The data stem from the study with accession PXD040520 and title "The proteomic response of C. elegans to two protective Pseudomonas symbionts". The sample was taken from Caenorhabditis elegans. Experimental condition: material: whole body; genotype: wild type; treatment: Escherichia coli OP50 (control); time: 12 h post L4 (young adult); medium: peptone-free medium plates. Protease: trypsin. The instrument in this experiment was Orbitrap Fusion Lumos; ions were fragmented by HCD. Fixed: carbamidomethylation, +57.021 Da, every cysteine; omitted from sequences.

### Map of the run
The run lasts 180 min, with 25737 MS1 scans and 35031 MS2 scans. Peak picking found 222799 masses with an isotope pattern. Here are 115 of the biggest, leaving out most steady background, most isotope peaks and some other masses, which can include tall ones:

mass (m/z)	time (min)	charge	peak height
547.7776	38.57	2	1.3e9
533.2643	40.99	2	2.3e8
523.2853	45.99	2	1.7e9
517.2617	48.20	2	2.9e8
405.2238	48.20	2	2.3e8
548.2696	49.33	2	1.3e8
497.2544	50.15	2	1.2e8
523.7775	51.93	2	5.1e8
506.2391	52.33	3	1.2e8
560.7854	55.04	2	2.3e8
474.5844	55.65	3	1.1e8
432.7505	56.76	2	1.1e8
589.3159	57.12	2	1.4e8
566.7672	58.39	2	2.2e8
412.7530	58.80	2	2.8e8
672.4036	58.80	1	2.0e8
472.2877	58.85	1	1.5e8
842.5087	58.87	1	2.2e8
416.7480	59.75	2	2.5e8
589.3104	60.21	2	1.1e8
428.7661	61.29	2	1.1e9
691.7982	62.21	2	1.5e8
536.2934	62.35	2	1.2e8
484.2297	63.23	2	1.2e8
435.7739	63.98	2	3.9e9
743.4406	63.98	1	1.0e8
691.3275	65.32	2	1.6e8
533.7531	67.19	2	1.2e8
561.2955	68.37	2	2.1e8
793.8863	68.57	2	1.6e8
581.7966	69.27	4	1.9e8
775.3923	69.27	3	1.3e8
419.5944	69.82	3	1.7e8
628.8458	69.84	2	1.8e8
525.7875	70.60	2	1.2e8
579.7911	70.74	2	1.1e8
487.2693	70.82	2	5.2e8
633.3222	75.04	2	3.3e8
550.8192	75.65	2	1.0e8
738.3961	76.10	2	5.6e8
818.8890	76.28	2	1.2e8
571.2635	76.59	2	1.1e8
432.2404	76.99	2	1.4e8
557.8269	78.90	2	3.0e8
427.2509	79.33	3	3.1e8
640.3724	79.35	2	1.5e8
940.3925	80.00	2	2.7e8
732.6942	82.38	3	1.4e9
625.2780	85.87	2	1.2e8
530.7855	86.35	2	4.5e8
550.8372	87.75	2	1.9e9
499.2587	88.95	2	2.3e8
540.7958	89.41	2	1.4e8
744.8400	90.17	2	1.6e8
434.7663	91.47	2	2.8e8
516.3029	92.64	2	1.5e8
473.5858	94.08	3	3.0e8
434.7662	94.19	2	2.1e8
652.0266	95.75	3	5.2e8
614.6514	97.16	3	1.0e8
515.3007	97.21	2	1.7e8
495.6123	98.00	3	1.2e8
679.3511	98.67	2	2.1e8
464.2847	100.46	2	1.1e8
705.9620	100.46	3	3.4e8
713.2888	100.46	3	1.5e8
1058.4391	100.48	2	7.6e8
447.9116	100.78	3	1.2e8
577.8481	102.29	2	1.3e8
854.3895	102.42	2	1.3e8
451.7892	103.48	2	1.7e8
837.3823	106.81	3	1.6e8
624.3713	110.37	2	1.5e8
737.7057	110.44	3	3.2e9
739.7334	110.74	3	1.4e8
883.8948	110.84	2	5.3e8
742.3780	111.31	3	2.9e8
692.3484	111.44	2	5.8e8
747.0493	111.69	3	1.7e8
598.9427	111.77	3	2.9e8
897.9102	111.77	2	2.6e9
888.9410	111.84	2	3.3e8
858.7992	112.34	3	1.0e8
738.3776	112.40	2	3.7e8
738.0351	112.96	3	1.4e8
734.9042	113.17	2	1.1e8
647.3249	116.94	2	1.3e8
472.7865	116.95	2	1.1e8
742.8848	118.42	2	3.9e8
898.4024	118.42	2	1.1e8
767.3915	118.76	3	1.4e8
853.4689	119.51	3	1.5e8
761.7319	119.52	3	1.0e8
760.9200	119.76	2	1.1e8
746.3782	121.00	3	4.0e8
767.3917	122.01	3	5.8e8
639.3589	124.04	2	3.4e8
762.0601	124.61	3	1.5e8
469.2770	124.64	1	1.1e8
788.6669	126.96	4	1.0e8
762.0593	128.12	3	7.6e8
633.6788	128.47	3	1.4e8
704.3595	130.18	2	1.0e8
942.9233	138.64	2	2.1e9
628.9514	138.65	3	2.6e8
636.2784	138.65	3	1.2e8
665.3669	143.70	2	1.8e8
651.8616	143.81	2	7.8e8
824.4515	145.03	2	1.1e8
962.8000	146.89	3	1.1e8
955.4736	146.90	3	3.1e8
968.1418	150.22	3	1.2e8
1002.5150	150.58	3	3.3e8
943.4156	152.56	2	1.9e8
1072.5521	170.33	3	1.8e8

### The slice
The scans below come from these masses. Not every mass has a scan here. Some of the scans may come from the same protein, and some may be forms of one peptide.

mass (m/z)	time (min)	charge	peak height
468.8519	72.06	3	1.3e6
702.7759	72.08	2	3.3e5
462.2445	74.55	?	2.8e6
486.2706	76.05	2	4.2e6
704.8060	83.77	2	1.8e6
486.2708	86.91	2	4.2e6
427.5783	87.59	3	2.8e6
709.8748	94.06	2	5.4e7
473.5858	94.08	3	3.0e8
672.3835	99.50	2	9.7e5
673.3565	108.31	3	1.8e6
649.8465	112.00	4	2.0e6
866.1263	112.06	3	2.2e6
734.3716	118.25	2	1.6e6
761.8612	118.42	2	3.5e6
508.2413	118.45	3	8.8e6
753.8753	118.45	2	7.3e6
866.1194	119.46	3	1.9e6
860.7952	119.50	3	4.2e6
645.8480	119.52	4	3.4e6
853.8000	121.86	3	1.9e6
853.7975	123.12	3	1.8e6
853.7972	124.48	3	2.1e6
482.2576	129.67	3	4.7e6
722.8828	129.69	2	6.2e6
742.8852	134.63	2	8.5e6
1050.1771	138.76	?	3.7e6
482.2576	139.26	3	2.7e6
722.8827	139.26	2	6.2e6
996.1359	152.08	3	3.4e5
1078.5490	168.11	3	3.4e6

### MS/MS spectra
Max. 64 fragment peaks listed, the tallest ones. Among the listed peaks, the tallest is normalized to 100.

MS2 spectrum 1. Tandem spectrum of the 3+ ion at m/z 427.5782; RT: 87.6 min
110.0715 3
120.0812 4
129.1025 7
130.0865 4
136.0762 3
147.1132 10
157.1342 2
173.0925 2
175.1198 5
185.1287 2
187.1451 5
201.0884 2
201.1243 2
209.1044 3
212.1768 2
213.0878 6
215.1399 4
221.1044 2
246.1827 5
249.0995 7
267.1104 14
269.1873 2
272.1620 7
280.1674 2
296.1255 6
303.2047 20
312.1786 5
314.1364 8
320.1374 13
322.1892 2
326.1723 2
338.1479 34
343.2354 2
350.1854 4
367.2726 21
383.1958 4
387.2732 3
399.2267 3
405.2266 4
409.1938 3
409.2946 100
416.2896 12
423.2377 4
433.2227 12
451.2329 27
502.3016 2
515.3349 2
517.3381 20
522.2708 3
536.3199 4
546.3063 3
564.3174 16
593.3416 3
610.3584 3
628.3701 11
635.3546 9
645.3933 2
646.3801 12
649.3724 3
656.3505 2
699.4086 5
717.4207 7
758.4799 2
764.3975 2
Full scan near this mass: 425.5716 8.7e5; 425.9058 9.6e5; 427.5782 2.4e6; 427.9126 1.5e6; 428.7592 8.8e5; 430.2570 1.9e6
Fragment ions:
147.1132: y1 +K
246.1827: y2 +V
303.2047: y3 +G
416.2896: y4 +L
517.3381: y5 +T
646.3801: y6 +Q(+0.98)
717.4207: y7 +A
267.1104: b2 +EH
338.1479: b3 +A
451.2329: b4 +L
564.3174: b5 +L
635.3546: b6 +A
764.3975: b7 +Q(+0.98)
433.2227: b8^2 +T
129.1025: y1-H2O
130.0865: y1-NH3
628.3701: y6-H2O
699.4086: y7-H2O
249.0995: b2-H2O
320.1374: b3-H2O
546.3063: b5-H2O
423.2377: a4
536.3199: a5
157.1342: internal-AL-CO
173.0925: internal-AQ(+0.98)-CO
185.1287: internal-AL
187.1451: internal-TL-CO
201.0884: internal-AQ(+0.98)
209.1044: internal-HA
215.1399: internal-TL
272.1620: internal-TLG
322.1892: internal-HAL
110.0715: H immonium
Best candidate: EHALLAQ(+0.98)TLGVK (prob. 99%)

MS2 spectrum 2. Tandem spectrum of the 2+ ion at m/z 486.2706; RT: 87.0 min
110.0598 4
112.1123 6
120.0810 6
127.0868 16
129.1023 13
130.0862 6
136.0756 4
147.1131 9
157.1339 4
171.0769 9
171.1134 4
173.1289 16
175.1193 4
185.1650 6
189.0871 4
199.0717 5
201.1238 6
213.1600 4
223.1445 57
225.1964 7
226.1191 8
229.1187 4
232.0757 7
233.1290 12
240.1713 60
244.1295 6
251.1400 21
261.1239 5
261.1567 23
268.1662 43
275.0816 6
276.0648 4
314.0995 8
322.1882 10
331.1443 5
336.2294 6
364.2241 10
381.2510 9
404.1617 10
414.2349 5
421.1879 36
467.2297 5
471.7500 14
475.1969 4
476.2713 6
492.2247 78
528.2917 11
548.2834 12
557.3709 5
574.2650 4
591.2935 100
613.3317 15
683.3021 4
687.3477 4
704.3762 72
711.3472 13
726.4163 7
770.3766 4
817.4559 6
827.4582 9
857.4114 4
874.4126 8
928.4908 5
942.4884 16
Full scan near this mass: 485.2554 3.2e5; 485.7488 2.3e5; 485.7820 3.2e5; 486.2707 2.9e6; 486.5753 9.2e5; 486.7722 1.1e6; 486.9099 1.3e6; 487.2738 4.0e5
Fragment ions:
147.1131: y1 +K
261.1567: y2 +N
421.1879: y3 +C
492.2247: y4 +A
591.2935: y5 +V
704.3762: y6 +I
817.4559: y7 +L
268.1662: b2 +(+26.02)-QL
381.2510: b3 +I
129.1023: y1-H2O
130.0862: y1-NH3
244.1295: y2-NH3
404.1617: y3-NH3
475.1969: y4-NH3
574.2650: y5-NH3
687.3477: y6-NH3
251.1400: b2-NH3
364.2241: b3-NH3
127.0868: a1
240.1713: a2
171.1134: internal-VA
185.1650: internal-IV-CO
213.1600: internal-IV
232.0757: internal-AC
275.0816: internal-CN
331.1443: internal-VAC
Best candidate: (+26.02)-QLIVACNK (prob. 90%)

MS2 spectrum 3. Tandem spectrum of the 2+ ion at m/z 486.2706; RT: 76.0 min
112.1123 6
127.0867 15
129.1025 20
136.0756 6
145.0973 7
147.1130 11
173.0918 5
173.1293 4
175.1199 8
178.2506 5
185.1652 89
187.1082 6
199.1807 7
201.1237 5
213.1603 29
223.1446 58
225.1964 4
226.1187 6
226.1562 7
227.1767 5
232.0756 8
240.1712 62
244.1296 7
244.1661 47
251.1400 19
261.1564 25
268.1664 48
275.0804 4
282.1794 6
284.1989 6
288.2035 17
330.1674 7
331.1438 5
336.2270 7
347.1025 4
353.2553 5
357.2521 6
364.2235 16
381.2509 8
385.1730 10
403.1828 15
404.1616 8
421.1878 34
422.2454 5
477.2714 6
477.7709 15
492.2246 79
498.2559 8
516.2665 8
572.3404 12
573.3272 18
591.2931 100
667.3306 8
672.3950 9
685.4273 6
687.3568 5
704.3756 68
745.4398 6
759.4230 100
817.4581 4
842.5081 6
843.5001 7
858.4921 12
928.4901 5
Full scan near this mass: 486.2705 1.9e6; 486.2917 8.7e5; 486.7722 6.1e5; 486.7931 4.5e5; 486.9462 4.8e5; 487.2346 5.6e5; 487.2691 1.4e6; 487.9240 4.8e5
The same precursor as scan 2, but 11 min earlier. Shared peaks include scan 2's b3, y1, y2, y3, y4, y5, y6 and y7.
Fragment ions:
147.1130: y1 +K
261.1564: y2 +N
421.1878: y3 +C
492.2246: y4 +A
591.2931: y5 +V
704.3756: y6 +I
817.4581: y7 +L
268.1664: b2 +(+26.02)-QL
381.2509: b3 +I
129.1025: y1-H2O
244.1296: y2-NH3
404.1616: y3-NH3
687.3568: y6-NH3
251.1400: b2-NH3
364.2235: b3-NH3
127.0867: a1
240.1712: a2
353.2553: a3
477.2714: p-H2O^2
185.1652: internal-IV-CO
199.1807: internal-LI-CO
213.1603: internal-IV
227.1767: internal-LI
232.0756: internal-AC
275.0804: internal-CN
284.1989: internal-IVA
331.1438: internal-VAC
Best candidate: (+26.02)-QLIVACNK (prob. 85%)

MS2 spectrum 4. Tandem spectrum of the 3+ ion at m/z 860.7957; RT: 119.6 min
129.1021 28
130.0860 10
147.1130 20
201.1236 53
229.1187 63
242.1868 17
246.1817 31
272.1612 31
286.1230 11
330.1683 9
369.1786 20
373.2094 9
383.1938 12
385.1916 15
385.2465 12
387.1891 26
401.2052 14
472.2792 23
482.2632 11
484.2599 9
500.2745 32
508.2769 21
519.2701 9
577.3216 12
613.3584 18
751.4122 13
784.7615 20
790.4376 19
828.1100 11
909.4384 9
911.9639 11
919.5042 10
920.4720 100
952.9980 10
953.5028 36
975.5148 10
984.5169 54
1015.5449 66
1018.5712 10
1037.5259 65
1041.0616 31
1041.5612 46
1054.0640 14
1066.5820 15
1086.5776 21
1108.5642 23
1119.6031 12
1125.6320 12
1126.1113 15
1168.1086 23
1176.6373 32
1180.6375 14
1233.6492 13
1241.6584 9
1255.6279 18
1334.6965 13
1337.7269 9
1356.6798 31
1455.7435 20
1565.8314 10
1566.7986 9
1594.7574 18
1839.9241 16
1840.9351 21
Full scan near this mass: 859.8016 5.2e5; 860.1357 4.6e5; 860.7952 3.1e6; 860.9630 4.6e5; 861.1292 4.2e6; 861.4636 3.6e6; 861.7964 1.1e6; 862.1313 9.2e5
Fragment ions: -
Best candidate: unassigned

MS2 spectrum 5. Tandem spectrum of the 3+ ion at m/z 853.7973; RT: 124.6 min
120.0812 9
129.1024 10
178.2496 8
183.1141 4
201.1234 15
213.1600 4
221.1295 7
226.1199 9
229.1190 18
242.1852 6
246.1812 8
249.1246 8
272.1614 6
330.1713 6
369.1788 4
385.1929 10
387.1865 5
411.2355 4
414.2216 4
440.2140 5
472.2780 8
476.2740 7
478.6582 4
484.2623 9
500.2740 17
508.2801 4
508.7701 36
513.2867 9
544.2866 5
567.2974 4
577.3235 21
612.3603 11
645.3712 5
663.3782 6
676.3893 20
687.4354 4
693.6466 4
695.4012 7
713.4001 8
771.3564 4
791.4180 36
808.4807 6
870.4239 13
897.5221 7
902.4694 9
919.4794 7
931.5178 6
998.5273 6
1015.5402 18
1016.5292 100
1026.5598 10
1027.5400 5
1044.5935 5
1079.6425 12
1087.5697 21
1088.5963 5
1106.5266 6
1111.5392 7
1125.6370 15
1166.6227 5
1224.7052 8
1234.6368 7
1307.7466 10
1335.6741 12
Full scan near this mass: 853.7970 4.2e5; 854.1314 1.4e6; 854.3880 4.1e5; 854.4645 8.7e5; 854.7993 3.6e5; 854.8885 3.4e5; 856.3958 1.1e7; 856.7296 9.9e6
Fragment ions:
246.1812: y2 +VK
476.2740: y4 +TE
577.3235: y5 +T
676.3893: y6 +V
791.4180: y7 +N(+0.98)
919.4794: y8 +Q
1016.5292: y9 +P
508.7701: y9^2
1087.5697: y10 +A
544.2866: y10^2
1234.6368: y11 +F
1335.6741: y12 +T
229.1190: b2 +VE
330.1713: b3 +T
387.1865: b4 +G
500.2740: b5 +I
1026.5598: b10
1125.6370: b11 +V
1224.7052: b12 +V
663.3782: b13^2 +T
129.1024: y1-H2O
998.5273: y9-H2O
369.1788: b4-H2O
1307.7466: b13-H2O
201.1234: a2
472.2780: a5
221.1295: internal-TF-CO
226.1199: internal-PQ
242.1852: internal-IK
249.1246: internal-TF
272.1614: internal-TGI
385.1929: internal-PGMV
414.2216: internal-KPGM
440.2140: internal-PQN(+0.98)V
484.2623: internal-PGMVV
120.0812: F immonium
Best candidate: VETGIIKPGMVVTFAPQN(+0.98)VTTEVK (prob. 98%)

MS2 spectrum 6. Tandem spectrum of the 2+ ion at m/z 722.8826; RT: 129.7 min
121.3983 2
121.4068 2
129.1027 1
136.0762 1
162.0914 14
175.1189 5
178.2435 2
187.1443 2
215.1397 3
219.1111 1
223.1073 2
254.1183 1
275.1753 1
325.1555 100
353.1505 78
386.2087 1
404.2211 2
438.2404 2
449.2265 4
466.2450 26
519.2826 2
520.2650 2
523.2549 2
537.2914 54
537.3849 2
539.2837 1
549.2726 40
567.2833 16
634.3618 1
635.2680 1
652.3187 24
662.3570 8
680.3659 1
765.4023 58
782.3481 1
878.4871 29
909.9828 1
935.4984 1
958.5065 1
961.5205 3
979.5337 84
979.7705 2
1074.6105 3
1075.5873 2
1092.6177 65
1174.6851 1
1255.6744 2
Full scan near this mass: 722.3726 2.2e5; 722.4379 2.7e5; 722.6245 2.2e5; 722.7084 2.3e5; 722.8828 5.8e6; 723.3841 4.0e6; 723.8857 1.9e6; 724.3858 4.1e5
Fragment ions:
175.1189: y1 +R
537.2914: y5
652.3187: y6 +D
765.4023: y7 +I
878.4871: y8 +I
979.5337: y9 +T
1092.6177: y10 +I
1255.6744: y11 +Y
353.1505: b2 +(+26.02)-YY
567.2833: b4 +IT
680.3659: b5 +I
449.2265: y4-NH3
520.2650: y5-NH3
1074.6105: y10-H2O
1075.5873: y10-NH3
549.2726: b4-H2O
662.3570: b5-H2O
162.0914: a1
325.1555: a2
438.2404: a3
539.2837: a4
187.1443: internal-IT-CO
215.1397: internal-IT
136.0762: Y immonium
Best candidate: (+26.02)-YYITIIDAPGHR (prob. 85%)

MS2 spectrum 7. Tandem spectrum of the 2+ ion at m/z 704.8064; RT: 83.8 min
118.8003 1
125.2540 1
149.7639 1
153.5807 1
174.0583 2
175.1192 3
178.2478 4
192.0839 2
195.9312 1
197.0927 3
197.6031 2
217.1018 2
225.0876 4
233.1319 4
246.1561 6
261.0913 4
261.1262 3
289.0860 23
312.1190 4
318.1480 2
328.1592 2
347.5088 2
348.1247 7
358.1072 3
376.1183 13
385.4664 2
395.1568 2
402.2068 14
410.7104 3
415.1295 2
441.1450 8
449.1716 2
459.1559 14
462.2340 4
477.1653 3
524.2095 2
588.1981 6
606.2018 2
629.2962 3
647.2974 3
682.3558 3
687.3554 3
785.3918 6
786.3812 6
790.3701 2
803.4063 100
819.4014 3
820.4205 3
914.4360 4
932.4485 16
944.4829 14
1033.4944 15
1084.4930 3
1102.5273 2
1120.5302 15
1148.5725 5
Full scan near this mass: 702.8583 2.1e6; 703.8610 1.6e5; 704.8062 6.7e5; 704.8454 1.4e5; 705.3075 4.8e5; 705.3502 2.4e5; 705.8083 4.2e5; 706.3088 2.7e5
Fragment ions:
175.1192: y1 +R
246.1561: y2 +A
462.2340: y4 +SE
803.4063: y7 +PPF
402.2068: y7^2
932.4485: y8 +E
1033.4944: y9 +T
1120.5302: y10 +S
174.0583: b1 +(+26.02)-M(+15.99)
289.0860: b2 +D
376.1183: b3 +S
477.1653: b4 +T
785.3918: y7-H2O
786.3812: y7-NH3
914.4360: y8-H2O
1102.5273: y10-H2O
225.0876: b2-CH4SO
312.1190: b3-CH4SO
358.1072: b3-H2O
459.1559: b4-H2O
588.1981: b5-H2O
261.0913: a2
348.1247: a3
449.1716: a4
629.2962: internal-PPFSEA
Best candidate: (+26.02)-M(+15.99)DSTEPPFSEAR (prob. 90%)

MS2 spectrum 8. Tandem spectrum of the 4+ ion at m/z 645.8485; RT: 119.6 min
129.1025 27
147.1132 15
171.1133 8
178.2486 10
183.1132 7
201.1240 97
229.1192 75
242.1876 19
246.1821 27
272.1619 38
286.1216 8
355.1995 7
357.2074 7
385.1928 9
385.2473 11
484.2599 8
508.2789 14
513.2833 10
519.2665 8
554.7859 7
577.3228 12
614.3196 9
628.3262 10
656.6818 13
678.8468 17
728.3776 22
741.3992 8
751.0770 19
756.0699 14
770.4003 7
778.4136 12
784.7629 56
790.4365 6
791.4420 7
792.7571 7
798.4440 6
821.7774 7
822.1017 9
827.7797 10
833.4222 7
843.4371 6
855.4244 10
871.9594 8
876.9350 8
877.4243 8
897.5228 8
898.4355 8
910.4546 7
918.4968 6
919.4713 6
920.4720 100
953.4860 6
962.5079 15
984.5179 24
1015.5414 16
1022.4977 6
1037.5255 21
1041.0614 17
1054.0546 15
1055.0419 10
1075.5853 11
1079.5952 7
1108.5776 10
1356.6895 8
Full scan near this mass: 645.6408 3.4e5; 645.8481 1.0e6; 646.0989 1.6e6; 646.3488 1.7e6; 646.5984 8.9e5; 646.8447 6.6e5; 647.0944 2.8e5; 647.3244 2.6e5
Fragment ions: -
Best candidate: unknown

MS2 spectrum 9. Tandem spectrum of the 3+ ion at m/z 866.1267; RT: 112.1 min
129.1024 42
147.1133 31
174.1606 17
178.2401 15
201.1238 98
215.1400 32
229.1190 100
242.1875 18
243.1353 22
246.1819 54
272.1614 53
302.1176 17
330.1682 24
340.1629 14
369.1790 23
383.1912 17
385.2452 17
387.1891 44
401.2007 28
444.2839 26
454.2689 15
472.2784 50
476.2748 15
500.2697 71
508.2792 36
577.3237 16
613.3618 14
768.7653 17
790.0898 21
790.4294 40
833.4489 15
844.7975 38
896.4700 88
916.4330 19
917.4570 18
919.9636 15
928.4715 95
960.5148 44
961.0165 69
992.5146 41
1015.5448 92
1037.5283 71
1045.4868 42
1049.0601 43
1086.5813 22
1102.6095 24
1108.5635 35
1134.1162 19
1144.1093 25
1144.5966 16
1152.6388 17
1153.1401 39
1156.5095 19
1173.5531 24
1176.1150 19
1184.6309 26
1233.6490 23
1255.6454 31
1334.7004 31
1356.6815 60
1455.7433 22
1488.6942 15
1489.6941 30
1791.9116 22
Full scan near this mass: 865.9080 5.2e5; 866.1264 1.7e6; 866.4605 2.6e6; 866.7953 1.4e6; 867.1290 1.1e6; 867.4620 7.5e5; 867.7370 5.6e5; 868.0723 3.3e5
Fragment ions: -
Best candidate: unknown

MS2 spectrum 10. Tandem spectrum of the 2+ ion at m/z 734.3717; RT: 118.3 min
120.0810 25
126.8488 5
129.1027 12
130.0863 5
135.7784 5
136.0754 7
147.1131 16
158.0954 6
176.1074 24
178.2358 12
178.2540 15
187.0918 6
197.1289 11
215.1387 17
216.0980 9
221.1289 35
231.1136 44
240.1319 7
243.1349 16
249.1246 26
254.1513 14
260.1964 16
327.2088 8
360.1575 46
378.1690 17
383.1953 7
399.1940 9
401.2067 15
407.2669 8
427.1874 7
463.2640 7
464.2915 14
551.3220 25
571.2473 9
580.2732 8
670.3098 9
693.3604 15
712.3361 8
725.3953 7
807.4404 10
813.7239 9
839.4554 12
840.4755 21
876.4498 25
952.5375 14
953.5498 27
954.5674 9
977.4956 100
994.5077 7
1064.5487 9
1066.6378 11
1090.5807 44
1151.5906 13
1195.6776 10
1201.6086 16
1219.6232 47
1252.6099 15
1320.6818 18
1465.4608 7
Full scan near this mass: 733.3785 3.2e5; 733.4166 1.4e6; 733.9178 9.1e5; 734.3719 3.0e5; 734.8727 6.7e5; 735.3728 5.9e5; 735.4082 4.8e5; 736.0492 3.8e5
Fragment ions:
147.1131: y1 +K
260.1964: y2 +I
407.2669: y3 +F
464.2915: y4 +G
551.3220: y5 +S
876.4498: y8 +N(-17.03)EV
977.4956: y9 +T
1090.5807: y10 +I
1219.6232: y11 +E
1320.6818: y12 +T
249.1246: b2 +FT
378.1690: b3 +E
129.1027: y1-H2O
130.0863: y1-NH3
1201.6086: y11-H2O
231.1136: b2-H2O
360.1575: b3-H2O
221.1289: a2
197.1289: internal-IT-H2O
215.1387: internal-IT
243.1349: internal-EI
427.1874: internal-TN(-17.03)EV
120.0810: F immonium
Best candidate: FTEITN(-17.03)EVSGFIK (prob. 70%)

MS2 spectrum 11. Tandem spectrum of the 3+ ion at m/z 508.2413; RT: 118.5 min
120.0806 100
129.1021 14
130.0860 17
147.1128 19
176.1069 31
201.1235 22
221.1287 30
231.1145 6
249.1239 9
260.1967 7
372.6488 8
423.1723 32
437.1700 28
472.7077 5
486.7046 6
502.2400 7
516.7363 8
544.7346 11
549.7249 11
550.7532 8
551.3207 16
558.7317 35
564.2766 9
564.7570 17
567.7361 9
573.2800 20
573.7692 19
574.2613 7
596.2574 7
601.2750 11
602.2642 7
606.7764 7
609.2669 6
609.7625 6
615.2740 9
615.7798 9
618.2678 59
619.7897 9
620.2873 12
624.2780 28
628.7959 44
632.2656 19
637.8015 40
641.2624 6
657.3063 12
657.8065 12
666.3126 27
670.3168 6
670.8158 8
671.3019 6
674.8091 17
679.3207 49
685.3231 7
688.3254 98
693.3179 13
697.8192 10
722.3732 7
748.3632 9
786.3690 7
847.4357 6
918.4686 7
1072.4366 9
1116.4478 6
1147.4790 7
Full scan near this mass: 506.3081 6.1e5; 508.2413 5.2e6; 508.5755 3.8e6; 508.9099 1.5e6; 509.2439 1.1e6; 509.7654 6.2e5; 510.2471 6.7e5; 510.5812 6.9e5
Fragment ions:
147.1128: y1 +K
260.1967: y2 +I
551.3207: y5 +SGF
516.7363: y9^2
573.2800: y10^2 +I
637.8015: y11^2 +E
688.3254: y12^2 +T
249.1239: b2 +FT
1116.4478: b10
129.1021: y1-H2O
130.0860: y1-NH3
564.2766: y10-H2O^2
628.7959: y11-H2O^2
679.3207: y12-H2O^2
231.1145: b2-H2O
221.1287: a2
502.2400: p-H2O^3
120.0806: F immonium
Best candidate: FTEITNEVSGFIK with a calcium ion in place of two protons (+37.947 Da) (unlocalised) (prob. 90%)

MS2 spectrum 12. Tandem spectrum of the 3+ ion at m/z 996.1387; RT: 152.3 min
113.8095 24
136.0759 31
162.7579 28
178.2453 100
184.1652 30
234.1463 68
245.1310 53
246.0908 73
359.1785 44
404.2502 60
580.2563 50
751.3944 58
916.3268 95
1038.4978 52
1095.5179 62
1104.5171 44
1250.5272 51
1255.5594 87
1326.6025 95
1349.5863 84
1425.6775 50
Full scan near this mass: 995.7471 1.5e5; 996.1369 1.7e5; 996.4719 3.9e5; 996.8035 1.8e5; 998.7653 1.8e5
Fragment ions:
234.1463: y2 +SK
404.2502: y4 +GI
751.3944: y7 +FEA
1038.4978: y10 +TGE
1095.5179: y11 +G
1255.5594: y12 +C
1326.6025: y13 +A
1425.6775: y14 +V
246.0908: b2 +NM
359.1785: b3 +I
1250.5272: b12
1349.5863: b13 +V
245.1310: internal-MI
Best candidate: NMITGTSQADCAVLVVACGTGEFEAGISK (prob. 90%)

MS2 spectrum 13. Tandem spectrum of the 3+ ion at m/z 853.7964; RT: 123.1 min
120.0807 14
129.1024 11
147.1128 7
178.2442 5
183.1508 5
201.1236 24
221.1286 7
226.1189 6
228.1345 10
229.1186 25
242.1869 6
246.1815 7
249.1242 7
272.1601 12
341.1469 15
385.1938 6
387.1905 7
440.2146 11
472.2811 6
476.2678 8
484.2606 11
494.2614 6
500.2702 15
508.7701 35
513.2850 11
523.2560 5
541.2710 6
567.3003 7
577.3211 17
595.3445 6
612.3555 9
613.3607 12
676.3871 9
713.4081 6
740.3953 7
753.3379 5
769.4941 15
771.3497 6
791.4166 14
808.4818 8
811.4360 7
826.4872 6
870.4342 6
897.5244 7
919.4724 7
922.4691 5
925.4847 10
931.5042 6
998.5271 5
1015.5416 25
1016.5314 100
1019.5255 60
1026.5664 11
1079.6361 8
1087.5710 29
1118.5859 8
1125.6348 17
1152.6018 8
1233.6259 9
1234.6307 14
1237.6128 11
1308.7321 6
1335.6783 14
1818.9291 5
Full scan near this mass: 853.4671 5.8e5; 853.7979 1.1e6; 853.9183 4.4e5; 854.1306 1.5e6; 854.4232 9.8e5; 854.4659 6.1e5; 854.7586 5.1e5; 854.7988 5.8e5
The same precursor as scan 5. Shared peaks include that scan's y6, y7, y8, y9, y9^2, y10, y11 and y12.
Fragment ions:
147.1128: y1 +K
246.1815: y2 +V
476.2678: y4 +TE
577.3211: y5 +T
676.3871: y6 +V
791.4166: y7 +N(+0.98)
919.4724: y8 +Q
1016.5314: y9 +P
508.7701: y9^2
1087.5710: y10 +A
1234.6307: y11 +F
1335.6783: y12 +T
1818.9291: y17
229.1186: b2 +VE
387.1905: b4 +TG
500.2702: b5 +I
613.3607: b6 +I
1026.5664: b10
1125.6348: b11 +V
129.1024: y1-H2O
998.5271: y9-H2O
595.3445: b6-H2O
1308.7321: b13-NH3
201.1236: a2
221.1286: internal-TF-CO
226.1189: internal-PQ
242.1869: internal-IK
249.1242: internal-TF
272.1601: internal-TGI
341.1469: internal-PQN(+0.98)
385.1938: internal-PGMV
440.2146: internal-PQN(+0.98)V
484.2606: internal-PGMVV
120.0807: F immonium
Best candidate: VETGIIKPGMVVTFAPQN(+0.98)VTTEVK (prob. 98%)

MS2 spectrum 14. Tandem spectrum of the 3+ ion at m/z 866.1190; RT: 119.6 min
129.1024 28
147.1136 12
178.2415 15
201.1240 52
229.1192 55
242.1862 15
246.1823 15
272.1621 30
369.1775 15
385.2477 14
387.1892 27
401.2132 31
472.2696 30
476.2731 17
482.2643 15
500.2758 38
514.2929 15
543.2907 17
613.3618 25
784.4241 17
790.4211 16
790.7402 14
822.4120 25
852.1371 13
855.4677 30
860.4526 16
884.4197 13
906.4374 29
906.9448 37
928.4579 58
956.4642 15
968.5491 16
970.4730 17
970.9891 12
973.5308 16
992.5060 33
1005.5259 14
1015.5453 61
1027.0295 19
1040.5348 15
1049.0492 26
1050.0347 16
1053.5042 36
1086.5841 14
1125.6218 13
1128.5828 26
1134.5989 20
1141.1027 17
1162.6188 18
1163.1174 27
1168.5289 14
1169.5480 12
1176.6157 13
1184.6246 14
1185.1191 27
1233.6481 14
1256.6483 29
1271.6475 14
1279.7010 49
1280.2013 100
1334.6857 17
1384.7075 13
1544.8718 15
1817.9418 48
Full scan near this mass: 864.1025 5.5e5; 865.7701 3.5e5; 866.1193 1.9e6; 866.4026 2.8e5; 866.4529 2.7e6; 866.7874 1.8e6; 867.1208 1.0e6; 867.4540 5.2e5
Fragment ions: -
Best candidate: not identified

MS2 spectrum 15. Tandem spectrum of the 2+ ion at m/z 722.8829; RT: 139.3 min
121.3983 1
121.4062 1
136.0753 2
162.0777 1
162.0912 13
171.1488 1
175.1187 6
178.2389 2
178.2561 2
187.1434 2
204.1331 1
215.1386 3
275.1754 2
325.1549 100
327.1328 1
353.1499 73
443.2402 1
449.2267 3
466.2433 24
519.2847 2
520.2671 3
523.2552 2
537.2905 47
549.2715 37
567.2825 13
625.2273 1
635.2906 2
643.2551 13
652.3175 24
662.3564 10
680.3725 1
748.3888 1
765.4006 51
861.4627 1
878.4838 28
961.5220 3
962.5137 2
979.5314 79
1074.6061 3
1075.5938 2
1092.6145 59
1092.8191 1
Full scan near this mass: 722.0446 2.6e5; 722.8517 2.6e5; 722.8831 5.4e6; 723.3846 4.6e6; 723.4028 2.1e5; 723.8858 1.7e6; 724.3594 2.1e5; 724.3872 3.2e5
Same precursor as scan 6, but 10 min later. Shared peaks include that scan's b4, b5, y1, y5, y6, y7, y8 and y10.
Fragment ions:
175.1187: y1 +R
537.2905: y5
652.3175: y6 +D
765.4006: y7 +I
878.4838: y8 +I
1092.6145: y10 +IT
353.1499: b2 +(+26.02)-YY
567.2825: b4 +IT
680.3725: b5 +I
449.2267: y4-NH3
520.2671: y5-NH3
635.2906: y6-NH3
861.4627: y8-NH3
962.5137: y9-NH3
1074.6061: y10-H2O
1075.5938: y10-NH3
549.2715: b4-H2O
662.3564: b5-H2O
162.0912: a1
325.1549: a2
187.1434: internal-IT-CO
215.1386: internal-IT
136.0753: Y immonium
Best candidate: (+26.02)-YYITIIDAPGHR (prob. 85%)

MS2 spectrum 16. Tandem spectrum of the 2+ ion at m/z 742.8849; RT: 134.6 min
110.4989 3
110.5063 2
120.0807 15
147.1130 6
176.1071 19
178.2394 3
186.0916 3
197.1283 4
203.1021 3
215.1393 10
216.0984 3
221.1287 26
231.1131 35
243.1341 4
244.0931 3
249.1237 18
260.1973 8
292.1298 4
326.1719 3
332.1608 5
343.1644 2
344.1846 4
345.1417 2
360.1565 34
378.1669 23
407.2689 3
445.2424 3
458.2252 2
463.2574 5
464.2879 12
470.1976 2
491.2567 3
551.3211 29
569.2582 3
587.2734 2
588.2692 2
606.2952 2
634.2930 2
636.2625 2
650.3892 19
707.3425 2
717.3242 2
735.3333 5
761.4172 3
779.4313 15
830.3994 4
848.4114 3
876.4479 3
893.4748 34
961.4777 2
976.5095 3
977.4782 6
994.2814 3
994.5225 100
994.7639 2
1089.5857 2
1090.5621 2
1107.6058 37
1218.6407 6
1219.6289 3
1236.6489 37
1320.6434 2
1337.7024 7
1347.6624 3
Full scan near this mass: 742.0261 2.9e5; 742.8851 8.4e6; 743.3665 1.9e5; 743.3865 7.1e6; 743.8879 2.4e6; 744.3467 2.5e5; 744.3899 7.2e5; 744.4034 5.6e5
Against scan 11, this peptide measures about 37.95 Da lighter. Shared peaks include that scan's b2, y1, y2 and y5.
Fragment ions:
147.1130: y1 +K
260.1973: y2 +I
407.2689: y3 +F
464.2879: y4 +G
551.3211: y5 +S
650.3892: y6 +V
779.4313: y7 +E
893.4748: y8 +N
994.5225: y9 +T
1107.6058: y10 +I
1236.6489: y11 +E
1337.7024: y12 +T
249.1237: b2 +FT
378.1669: b3 +E
761.4172: y7-H2O
876.4479: y8-NH3
976.5095: y9-H2O
1218.6407: y11-H2O
1219.6289: y11-NH3
231.1131: b2-H2O
360.1565: b3-H2O
1320.6434: b12-H2O
221.1287: a2
197.1283: internal-IT-H2O
215.1393: internal-IT
216.0984: internal-TN
243.1341: internal-EI
244.0931: internal-NE
292.1298: internal-SGF
326.1719: internal-TEI-H2O
343.1644: internal-NEV
344.1846: internal-TEI
345.1417: internal-TNE
458.2252: internal-EITN
120.0807: F immonium
Best candidate: FTEITNEVSGFIK (prob. 99%)

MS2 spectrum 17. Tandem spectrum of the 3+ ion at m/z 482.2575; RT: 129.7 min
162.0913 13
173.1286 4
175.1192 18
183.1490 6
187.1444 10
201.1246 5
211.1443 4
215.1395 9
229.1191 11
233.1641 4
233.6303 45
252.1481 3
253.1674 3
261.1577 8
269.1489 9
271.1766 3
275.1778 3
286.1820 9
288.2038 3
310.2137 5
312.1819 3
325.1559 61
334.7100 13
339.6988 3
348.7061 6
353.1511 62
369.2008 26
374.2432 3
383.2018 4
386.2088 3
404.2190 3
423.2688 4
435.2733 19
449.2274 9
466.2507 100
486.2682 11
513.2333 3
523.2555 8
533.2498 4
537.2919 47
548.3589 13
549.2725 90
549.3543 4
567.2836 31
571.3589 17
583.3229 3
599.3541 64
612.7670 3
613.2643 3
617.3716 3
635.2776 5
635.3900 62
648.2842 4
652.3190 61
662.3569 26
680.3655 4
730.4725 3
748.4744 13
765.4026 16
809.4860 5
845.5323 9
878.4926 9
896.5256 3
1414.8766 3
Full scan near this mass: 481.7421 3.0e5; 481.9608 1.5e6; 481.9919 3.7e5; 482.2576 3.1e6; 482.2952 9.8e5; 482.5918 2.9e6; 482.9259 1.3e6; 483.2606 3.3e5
Same neutral mass as scan 6, in a different charge state and at about the same time. Recurring here: scan 6's b2, b4, b5, y1, y5, y6, y7 and y8.
Fragment ions:
175.1192: y1 +R
312.1819: y2 +H
369.2008: y3 +G
466.2507: y4 +P
233.6303: y4^2
537.2919: y5 +A
269.1489: y5^2
652.3190: y6 +D
765.4026: y7 +I
383.2018: y7^2
878.4926: y8 +I
353.1511: b2 +(+26.02)-YY
567.2836: b4 +IT
680.3655: b5 +I
449.2274: y4-NH3
549.2725: b4-H2O
662.3569: b5-H2O
162.0913: a1
325.1559: a2
187.1444: internal-IT-CO
201.1246: internal-ID-CO
215.1395: internal-IT
229.1191: internal-ID
Best candidate: (+26.02)-YYITIIDAPGHR (prob. 90%)

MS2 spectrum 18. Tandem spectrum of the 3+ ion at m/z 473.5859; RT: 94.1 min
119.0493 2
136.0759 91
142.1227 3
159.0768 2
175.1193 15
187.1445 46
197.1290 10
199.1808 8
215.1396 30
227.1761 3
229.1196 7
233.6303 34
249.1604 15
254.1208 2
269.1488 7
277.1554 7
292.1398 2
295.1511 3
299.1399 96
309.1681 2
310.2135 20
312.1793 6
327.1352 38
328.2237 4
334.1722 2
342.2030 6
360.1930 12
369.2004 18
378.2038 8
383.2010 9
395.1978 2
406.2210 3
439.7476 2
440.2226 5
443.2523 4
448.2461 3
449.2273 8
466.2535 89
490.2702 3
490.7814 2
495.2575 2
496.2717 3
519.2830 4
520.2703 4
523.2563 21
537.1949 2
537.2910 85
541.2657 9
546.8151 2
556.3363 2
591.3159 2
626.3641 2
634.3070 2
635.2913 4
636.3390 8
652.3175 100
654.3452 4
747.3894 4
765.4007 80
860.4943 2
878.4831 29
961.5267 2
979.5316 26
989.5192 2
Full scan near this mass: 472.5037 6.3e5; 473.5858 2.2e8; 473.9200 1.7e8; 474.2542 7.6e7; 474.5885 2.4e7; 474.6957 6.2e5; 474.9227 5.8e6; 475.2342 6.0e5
Compared with scan 6, this peptide measures about 26.01 Da lighter. Recurring here: that scan's y1, y5, y6, y7, y8 and y9. Shifted by that mass: that scan's b2 to 327.1352, b4 to 541.2657, b5 to 654.3452.
Fragment ions:
175.1193: y1 +R
312.1793: y2 +H
369.2004: y3 +G
466.2535: y4 +P
233.6303: y4^2
537.2910: y5 +A
269.1488: y5^2
652.3175: y6 +D
765.4007: y7 +I
383.2010: y7^2
878.4831: y8 +I
439.7476: y8^2
979.5316: y9 +T
490.2702: y9^2
546.8151: y10^2 +I
327.1352: b2 +YY
440.2226: b3 +I
541.2657: b4 +T
654.3452: b5 +I
295.1511: y2-NH3
448.2461: y4-H2O
449.2273: y4-NH3
520.2703: y5-NH3
634.3070: y6-H2O
635.2913: y6-NH3
747.3894: y7-H2O
961.5267: y9-H2O
523.2563: b4-H2O
636.3390: b5-H2O
299.1399: a2
187.1445: internal-IT-CO
197.1290: internal-IT-H2O
199.1808: internal-II-CO
215.1396: internal-IT
227.1761: internal-II
229.1196: internal-ID
249.1604: internal-YI-CO
277.1554: internal-YI
292.1398: internal-PGH
310.2135: internal-ITI-H2O
328.2237: internal-ITI
342.2030: internal-IID
360.1930: internal-YIT-H2O
378.2038: internal-YIT
443.2523: internal-TIID
136.0759: Y immonium
Best candidate: YYITIIDAPGHR (prob. 99%)

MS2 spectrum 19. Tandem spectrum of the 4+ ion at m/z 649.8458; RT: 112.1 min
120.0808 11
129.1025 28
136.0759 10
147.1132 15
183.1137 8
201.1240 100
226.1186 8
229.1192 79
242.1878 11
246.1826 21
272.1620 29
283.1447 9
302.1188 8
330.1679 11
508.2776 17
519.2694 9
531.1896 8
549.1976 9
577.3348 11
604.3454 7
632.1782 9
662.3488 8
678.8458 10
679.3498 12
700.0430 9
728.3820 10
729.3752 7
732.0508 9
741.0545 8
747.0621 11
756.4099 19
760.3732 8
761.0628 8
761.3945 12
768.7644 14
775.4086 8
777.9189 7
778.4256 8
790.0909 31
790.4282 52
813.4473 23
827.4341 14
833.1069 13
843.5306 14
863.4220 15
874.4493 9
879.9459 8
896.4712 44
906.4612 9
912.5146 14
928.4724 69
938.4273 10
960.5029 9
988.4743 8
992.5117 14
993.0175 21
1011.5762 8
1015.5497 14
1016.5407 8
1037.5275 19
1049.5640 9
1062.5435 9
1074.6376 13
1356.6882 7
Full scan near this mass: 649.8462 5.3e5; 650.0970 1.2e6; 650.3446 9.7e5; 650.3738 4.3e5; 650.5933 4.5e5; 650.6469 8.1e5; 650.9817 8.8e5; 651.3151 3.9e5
Against scan 5, the neutral mass is about 36.98 Da heavier. Shared peaks include that scan's b2, b3 and y2.
Fragment ions:
147.1132: y1 +K
246.1826: y2 +V
1037.5275: y9
519.2694: y9^2
1356.6882: y12 +TFA
678.8458: y12^2
728.3820: y13^2 +V
777.9189: y14^2 +V
879.9459: y16^2 +GM(+15.99)
928.4724: y17^2 +P
992.5117: y18^2 +K
756.4099: y21^3 +GII
790.0909: y22^3 +T
833.1069: y23^3 +E
229.1192: b2 +VE
330.1679: b3 +T
129.1025: y1-H2O
896.4712: y17-CH4SO^2
201.1240: a2
226.1186: internal-PQ
242.1878: internal-IK
272.1620: internal-TGI
302.1188: internal-PGM(+15.99)
120.0808: F immonium
679.3498: y12^2+i
778.4256: y14^2+i
790.4282: y22^3+i
993.0175: y18^2+i
Best candidate: VETGIIKPGM(+15.99)VVTFAPQNVTTEVK + a sodium ion in place of a proton (+21.982 Da) (site open) (prob. 75%) or VETGIIKP(+15.99)GMVVTFAPQNVTTEVK with a sodium ion in place of a proton (+21.982 Da) (unlocalised) (prob. 15%)
Positional isomers that this scan does not fully resolve.

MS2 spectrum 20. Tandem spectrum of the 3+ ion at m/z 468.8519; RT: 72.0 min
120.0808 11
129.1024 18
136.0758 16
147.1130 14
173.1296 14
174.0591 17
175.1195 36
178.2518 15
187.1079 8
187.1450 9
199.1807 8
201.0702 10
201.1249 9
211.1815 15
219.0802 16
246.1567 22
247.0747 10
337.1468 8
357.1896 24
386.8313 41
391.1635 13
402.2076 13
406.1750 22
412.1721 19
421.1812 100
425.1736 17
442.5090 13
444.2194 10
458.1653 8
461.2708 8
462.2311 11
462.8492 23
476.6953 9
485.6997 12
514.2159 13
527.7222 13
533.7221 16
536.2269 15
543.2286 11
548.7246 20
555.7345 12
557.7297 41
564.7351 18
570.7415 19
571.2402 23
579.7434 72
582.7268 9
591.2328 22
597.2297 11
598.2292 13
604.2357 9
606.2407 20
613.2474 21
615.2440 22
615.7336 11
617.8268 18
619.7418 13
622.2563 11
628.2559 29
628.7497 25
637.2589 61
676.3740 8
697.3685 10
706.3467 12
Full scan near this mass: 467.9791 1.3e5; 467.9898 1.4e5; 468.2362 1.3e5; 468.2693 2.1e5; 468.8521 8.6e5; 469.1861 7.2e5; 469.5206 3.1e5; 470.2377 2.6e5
Relative to scan 7, the neutral mass is about 4.06 Da lighter. Recurring here: scan 7's y1, y2, y4 and y7^2.
Fragment ions:
175.1195: y1 +R
246.1567: y2 +A
462.2311: y4 +SE
706.3467: y6 +PF
402.2076: y7^2 +P
485.6997: y8^2 +E(+37.95)
536.2269: y9^2 +T
579.7434: y10^2 +S
386.8313: y10^3
637.2589: y11^2 +D
425.1736: y11^3
247.0747: b2 +MD
357.1896: y3-H2O
444.2194: y4-H2O
476.6953: y8-H2O^2
570.7415: y10-H2O^2
628.2559: y11-H2O^2
628.7497: y11-NH3^2
219.0802: a2
462.8492: p-H2O^3
120.0808: F immonium
571.2402: y10-H2O^2+i
Best candidate: MDSTEPPFSEAR and a calcium ion in place of two protons (+37.947 Da), position not fixed by the fragments (prob. 90%)

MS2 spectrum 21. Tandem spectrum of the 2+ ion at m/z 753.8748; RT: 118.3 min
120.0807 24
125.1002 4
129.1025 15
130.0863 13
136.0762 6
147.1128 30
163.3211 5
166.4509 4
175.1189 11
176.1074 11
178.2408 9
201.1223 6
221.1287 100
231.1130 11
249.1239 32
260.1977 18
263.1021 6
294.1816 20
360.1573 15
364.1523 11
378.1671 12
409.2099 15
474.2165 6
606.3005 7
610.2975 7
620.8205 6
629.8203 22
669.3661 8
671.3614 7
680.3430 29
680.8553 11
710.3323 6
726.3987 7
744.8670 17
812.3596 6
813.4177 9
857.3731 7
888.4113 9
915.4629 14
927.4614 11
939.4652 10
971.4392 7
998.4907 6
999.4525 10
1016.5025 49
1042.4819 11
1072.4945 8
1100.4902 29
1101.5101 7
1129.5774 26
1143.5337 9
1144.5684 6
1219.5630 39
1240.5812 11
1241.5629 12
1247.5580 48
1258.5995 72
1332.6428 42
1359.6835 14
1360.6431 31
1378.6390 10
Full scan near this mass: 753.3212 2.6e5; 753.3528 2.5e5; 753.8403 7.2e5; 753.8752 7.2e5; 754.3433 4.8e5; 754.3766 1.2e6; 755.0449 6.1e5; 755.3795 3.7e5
Compared with scan 16, the neutral mass is about 21.98 Da heavier. The peaks in common include that scan's b2, b3, y1 and y2. Shifted by that mass: that scan's y8 to 915.4629, y9 to 1016.5025, y12 to 1359.6835.
Fragment ions:
147.1128: y1 +K
260.1977: y2 +I
915.4629: y8
1016.5025: y9 +T
629.8203: y11^2 +EI
1359.6835: y12 +T
680.3430: y12^2
249.1239: b2 +FT
378.1671: b3 +E
857.3731: b7
1100.4902: b10 +VSG
1247.5580: b11 +F
1360.6431: b12 +I
129.1025: y1-H2O
130.0863: y1-NH3
998.4907: y9-H2O
620.8205: y11-H2O^2
231.1130: b2-H2O
360.1573: b3-H2O
221.1287: a2
1072.4945: a10
1219.5630: a11
1332.6428: a12
744.8670: p-H2O^2
120.0807: F immonium
Best candidate: FTEITNEVSGFIK and a sodium ion in place of a proton (+21.982 Da), position not fixed by the fragments (prob. 90%)

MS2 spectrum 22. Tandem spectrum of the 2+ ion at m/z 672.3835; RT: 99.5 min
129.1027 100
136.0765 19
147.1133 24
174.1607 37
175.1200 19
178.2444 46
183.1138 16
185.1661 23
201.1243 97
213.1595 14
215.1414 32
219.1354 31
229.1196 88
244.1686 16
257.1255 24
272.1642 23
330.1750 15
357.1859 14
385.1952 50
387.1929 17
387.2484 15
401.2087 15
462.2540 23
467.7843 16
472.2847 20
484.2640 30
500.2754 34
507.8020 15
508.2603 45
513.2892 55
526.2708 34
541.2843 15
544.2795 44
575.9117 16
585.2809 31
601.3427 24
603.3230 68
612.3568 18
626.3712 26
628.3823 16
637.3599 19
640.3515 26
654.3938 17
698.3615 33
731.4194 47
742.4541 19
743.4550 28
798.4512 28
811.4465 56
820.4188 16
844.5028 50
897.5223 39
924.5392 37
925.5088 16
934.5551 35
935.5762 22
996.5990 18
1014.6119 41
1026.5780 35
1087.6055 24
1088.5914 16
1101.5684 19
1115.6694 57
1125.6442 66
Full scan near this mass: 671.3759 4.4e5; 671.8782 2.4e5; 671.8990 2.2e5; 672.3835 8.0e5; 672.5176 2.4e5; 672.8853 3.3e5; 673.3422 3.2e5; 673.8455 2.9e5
Against scan 13, the neutral mass is about 1215.61 Da lighter. Recurring here: scan 13's b2, b4, b5, b10 and b11. Moved by the same mass: that scan's y17 to 603.3230 (y6 here).
Fragment ions:
219.1354: y2 +VT
603.3230: y6
731.4194: y7 +K
844.5028: y8 +I
1014.6119: y10 +GI
507.8020: y10^2
1115.6694: y11 +T
229.1196: b2 +VE
330.1750: b3 +T
387.1929: b4 +G
500.2754: b5 +I
1026.5780: b10
1125.6442: b11 +V
996.5990: y10-H2O
201.1243: a2
472.2847: a5
272.1642: internal-TGI
385.1952: internal-PGMV
401.2087: internal-ETGI
484.2640: internal-PGMVV
Best candidate: VETGIIKPGMVVT (prob. 99%)

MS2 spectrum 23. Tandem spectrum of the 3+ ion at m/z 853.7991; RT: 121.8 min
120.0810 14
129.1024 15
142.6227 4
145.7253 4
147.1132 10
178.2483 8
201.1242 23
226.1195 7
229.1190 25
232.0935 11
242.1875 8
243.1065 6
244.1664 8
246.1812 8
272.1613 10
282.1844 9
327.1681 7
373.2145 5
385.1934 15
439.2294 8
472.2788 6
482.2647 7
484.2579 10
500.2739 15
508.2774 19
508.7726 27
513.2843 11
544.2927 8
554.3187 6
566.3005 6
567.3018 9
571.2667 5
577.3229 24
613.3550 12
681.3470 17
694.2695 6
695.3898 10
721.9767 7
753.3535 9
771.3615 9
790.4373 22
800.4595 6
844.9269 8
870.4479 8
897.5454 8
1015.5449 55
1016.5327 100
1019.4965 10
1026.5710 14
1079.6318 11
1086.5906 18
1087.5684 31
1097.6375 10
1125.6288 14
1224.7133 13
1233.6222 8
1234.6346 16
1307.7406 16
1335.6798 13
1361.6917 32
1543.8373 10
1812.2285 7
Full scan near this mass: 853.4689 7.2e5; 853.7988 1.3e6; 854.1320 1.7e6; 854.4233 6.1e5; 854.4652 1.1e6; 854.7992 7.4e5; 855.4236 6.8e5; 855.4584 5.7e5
The same precursor as scan 5, but 3 min earlier. A modification may sit on another residue here, which would move the fragments between the two sites. The peaks in common include that scan's y2, y5, y9, y9^2, y10, y10^2, y11 and y12.
Fragment ions:
147.1132: y1 +K
246.1812: y2 +V
577.3229: y5 +TTE
790.4373: y7 +NV
1016.5327: y9 +PQ(+0.98)
508.7726: y9^2
1087.5684: y10 +A
544.2927: y10^2
1234.6346: y11 +F
1335.6798: y12 +T
229.1190: b2 +VE
500.2739: b5 +TGI
613.3550: b6 +I
1026.5710: b10
1125.6288: b11 +V
1224.7133: b12 +V
1543.8373: b15 +TFA
129.1024: y1-H2O
482.2647: b5-H2O
554.3187: b11-H2O^2
1307.7406: b13-H2O
201.1242: a2
472.2788: a5
1097.6375: a11
242.1875: internal-IK
272.1613: internal-TGI
385.1934: internal-PGMV
484.2579: internal-PGMVV
120.0810: F immonium
Best candidate: VETGIIKPGMVVTFAPQ(+0.98)NVTTEVK (prob. 65%) or VETGIIKPGMVVTFAPQN(+0.98)VTTEVK (prob. 30%)
Positional isomers that this scan does not fully resolve.

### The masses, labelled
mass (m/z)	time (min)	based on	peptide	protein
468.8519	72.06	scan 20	MDSTEPPFSEAR plus a calcium ion in place of two protons (+37.947 Da), site not determined	eef-1A.1
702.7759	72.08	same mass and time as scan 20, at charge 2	MDSTEPPFSEAR plus a calcium ion in place of two protons (+37.947 Da), site not determined	eef-1A.1
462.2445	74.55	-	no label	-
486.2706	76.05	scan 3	(+26.02)-QLIVACNK	eef-1A.1
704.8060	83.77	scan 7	(+26.02)-M(+15.99)DSTEPPFSEAR	eef-1A.1
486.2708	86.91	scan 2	(+26.02)-QLIVACNK	eef-1A.1
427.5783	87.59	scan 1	EHALLAQ(+0.98)TLGVK	eef-1A.1
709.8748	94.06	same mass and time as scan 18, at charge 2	YYITIIDAPGHR	eef-1A.1
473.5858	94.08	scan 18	YYITIIDAPGHR	eef-1A.1
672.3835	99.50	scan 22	VETGIIKPGMVVT	eef-1A.1
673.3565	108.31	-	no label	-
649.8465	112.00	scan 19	VETGIIKPGM(+15.99)VVTFAPQNVTTEVK with a sodium ion in place of a proton (+21.982 Da) (unlocalised) (site uncertain)	eef-1A.1
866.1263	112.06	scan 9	no label	-
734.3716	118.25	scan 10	FTEITN(-17.03)EVSGFIK (uncertain)	eef-1A.1, if the peptide is right
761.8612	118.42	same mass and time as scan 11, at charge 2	FTEITNEVSGFIK and a calcium ion in place of two protons (+37.947 Da), position not fixed by the fragments	eef-1A.1
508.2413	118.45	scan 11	FTEITNEVSGFIK with a calcium ion in place of two protons (+37.947 Da) (unlocalised)	eef-1A.1
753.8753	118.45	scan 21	FTEITNEVSGFIK with a sodium ion in place of a proton (+21.982 Da); the site is not settled	eef-1A.1
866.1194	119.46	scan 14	no label	-
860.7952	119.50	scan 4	no label	-
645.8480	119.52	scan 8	no label	-
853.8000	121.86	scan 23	VETGIIKPGMVVTFAPQ(+0.98)NVTTEVK (site uncertain)	eef-1A.1
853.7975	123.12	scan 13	VETGIIKPGMVVTFAPQN(+0.98)VTTEVK	eef-1A.1
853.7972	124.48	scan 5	VETGIIKPGMVVTFAPQN(+0.98)VTTEVK	eef-1A.1
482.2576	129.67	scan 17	(+26.02)-YYITIIDAPGHR	eef-1A.1
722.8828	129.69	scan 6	(+26.02)-YYITIIDAPGHR	eef-1A.1
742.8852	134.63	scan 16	FTEITNEVSGFIK	eef-1A.1
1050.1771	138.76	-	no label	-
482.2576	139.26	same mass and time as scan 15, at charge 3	(+26.02)-YYITIIDAPGHR	eef-1A.1
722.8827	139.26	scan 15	(+26.02)-YYITIIDAPGHR	eef-1A.1
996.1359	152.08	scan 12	NMITGTSQADCAVLVVACGTGEFEAGISK	eef-1A.1
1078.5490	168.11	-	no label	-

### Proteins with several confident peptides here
- Scans 1, 2, 3, 5, 6, 7, 11, 12, 13, 15, 16, 17, 18, 19, 20, 21, 22 and 23: 8 peptides of Elongation factor 1-alpha (eef-1A.1, P53013). These scans cover residues 85-96, 101-129, 135-179 and 267-290 of its 463 residues. Scan 10 may belong here too.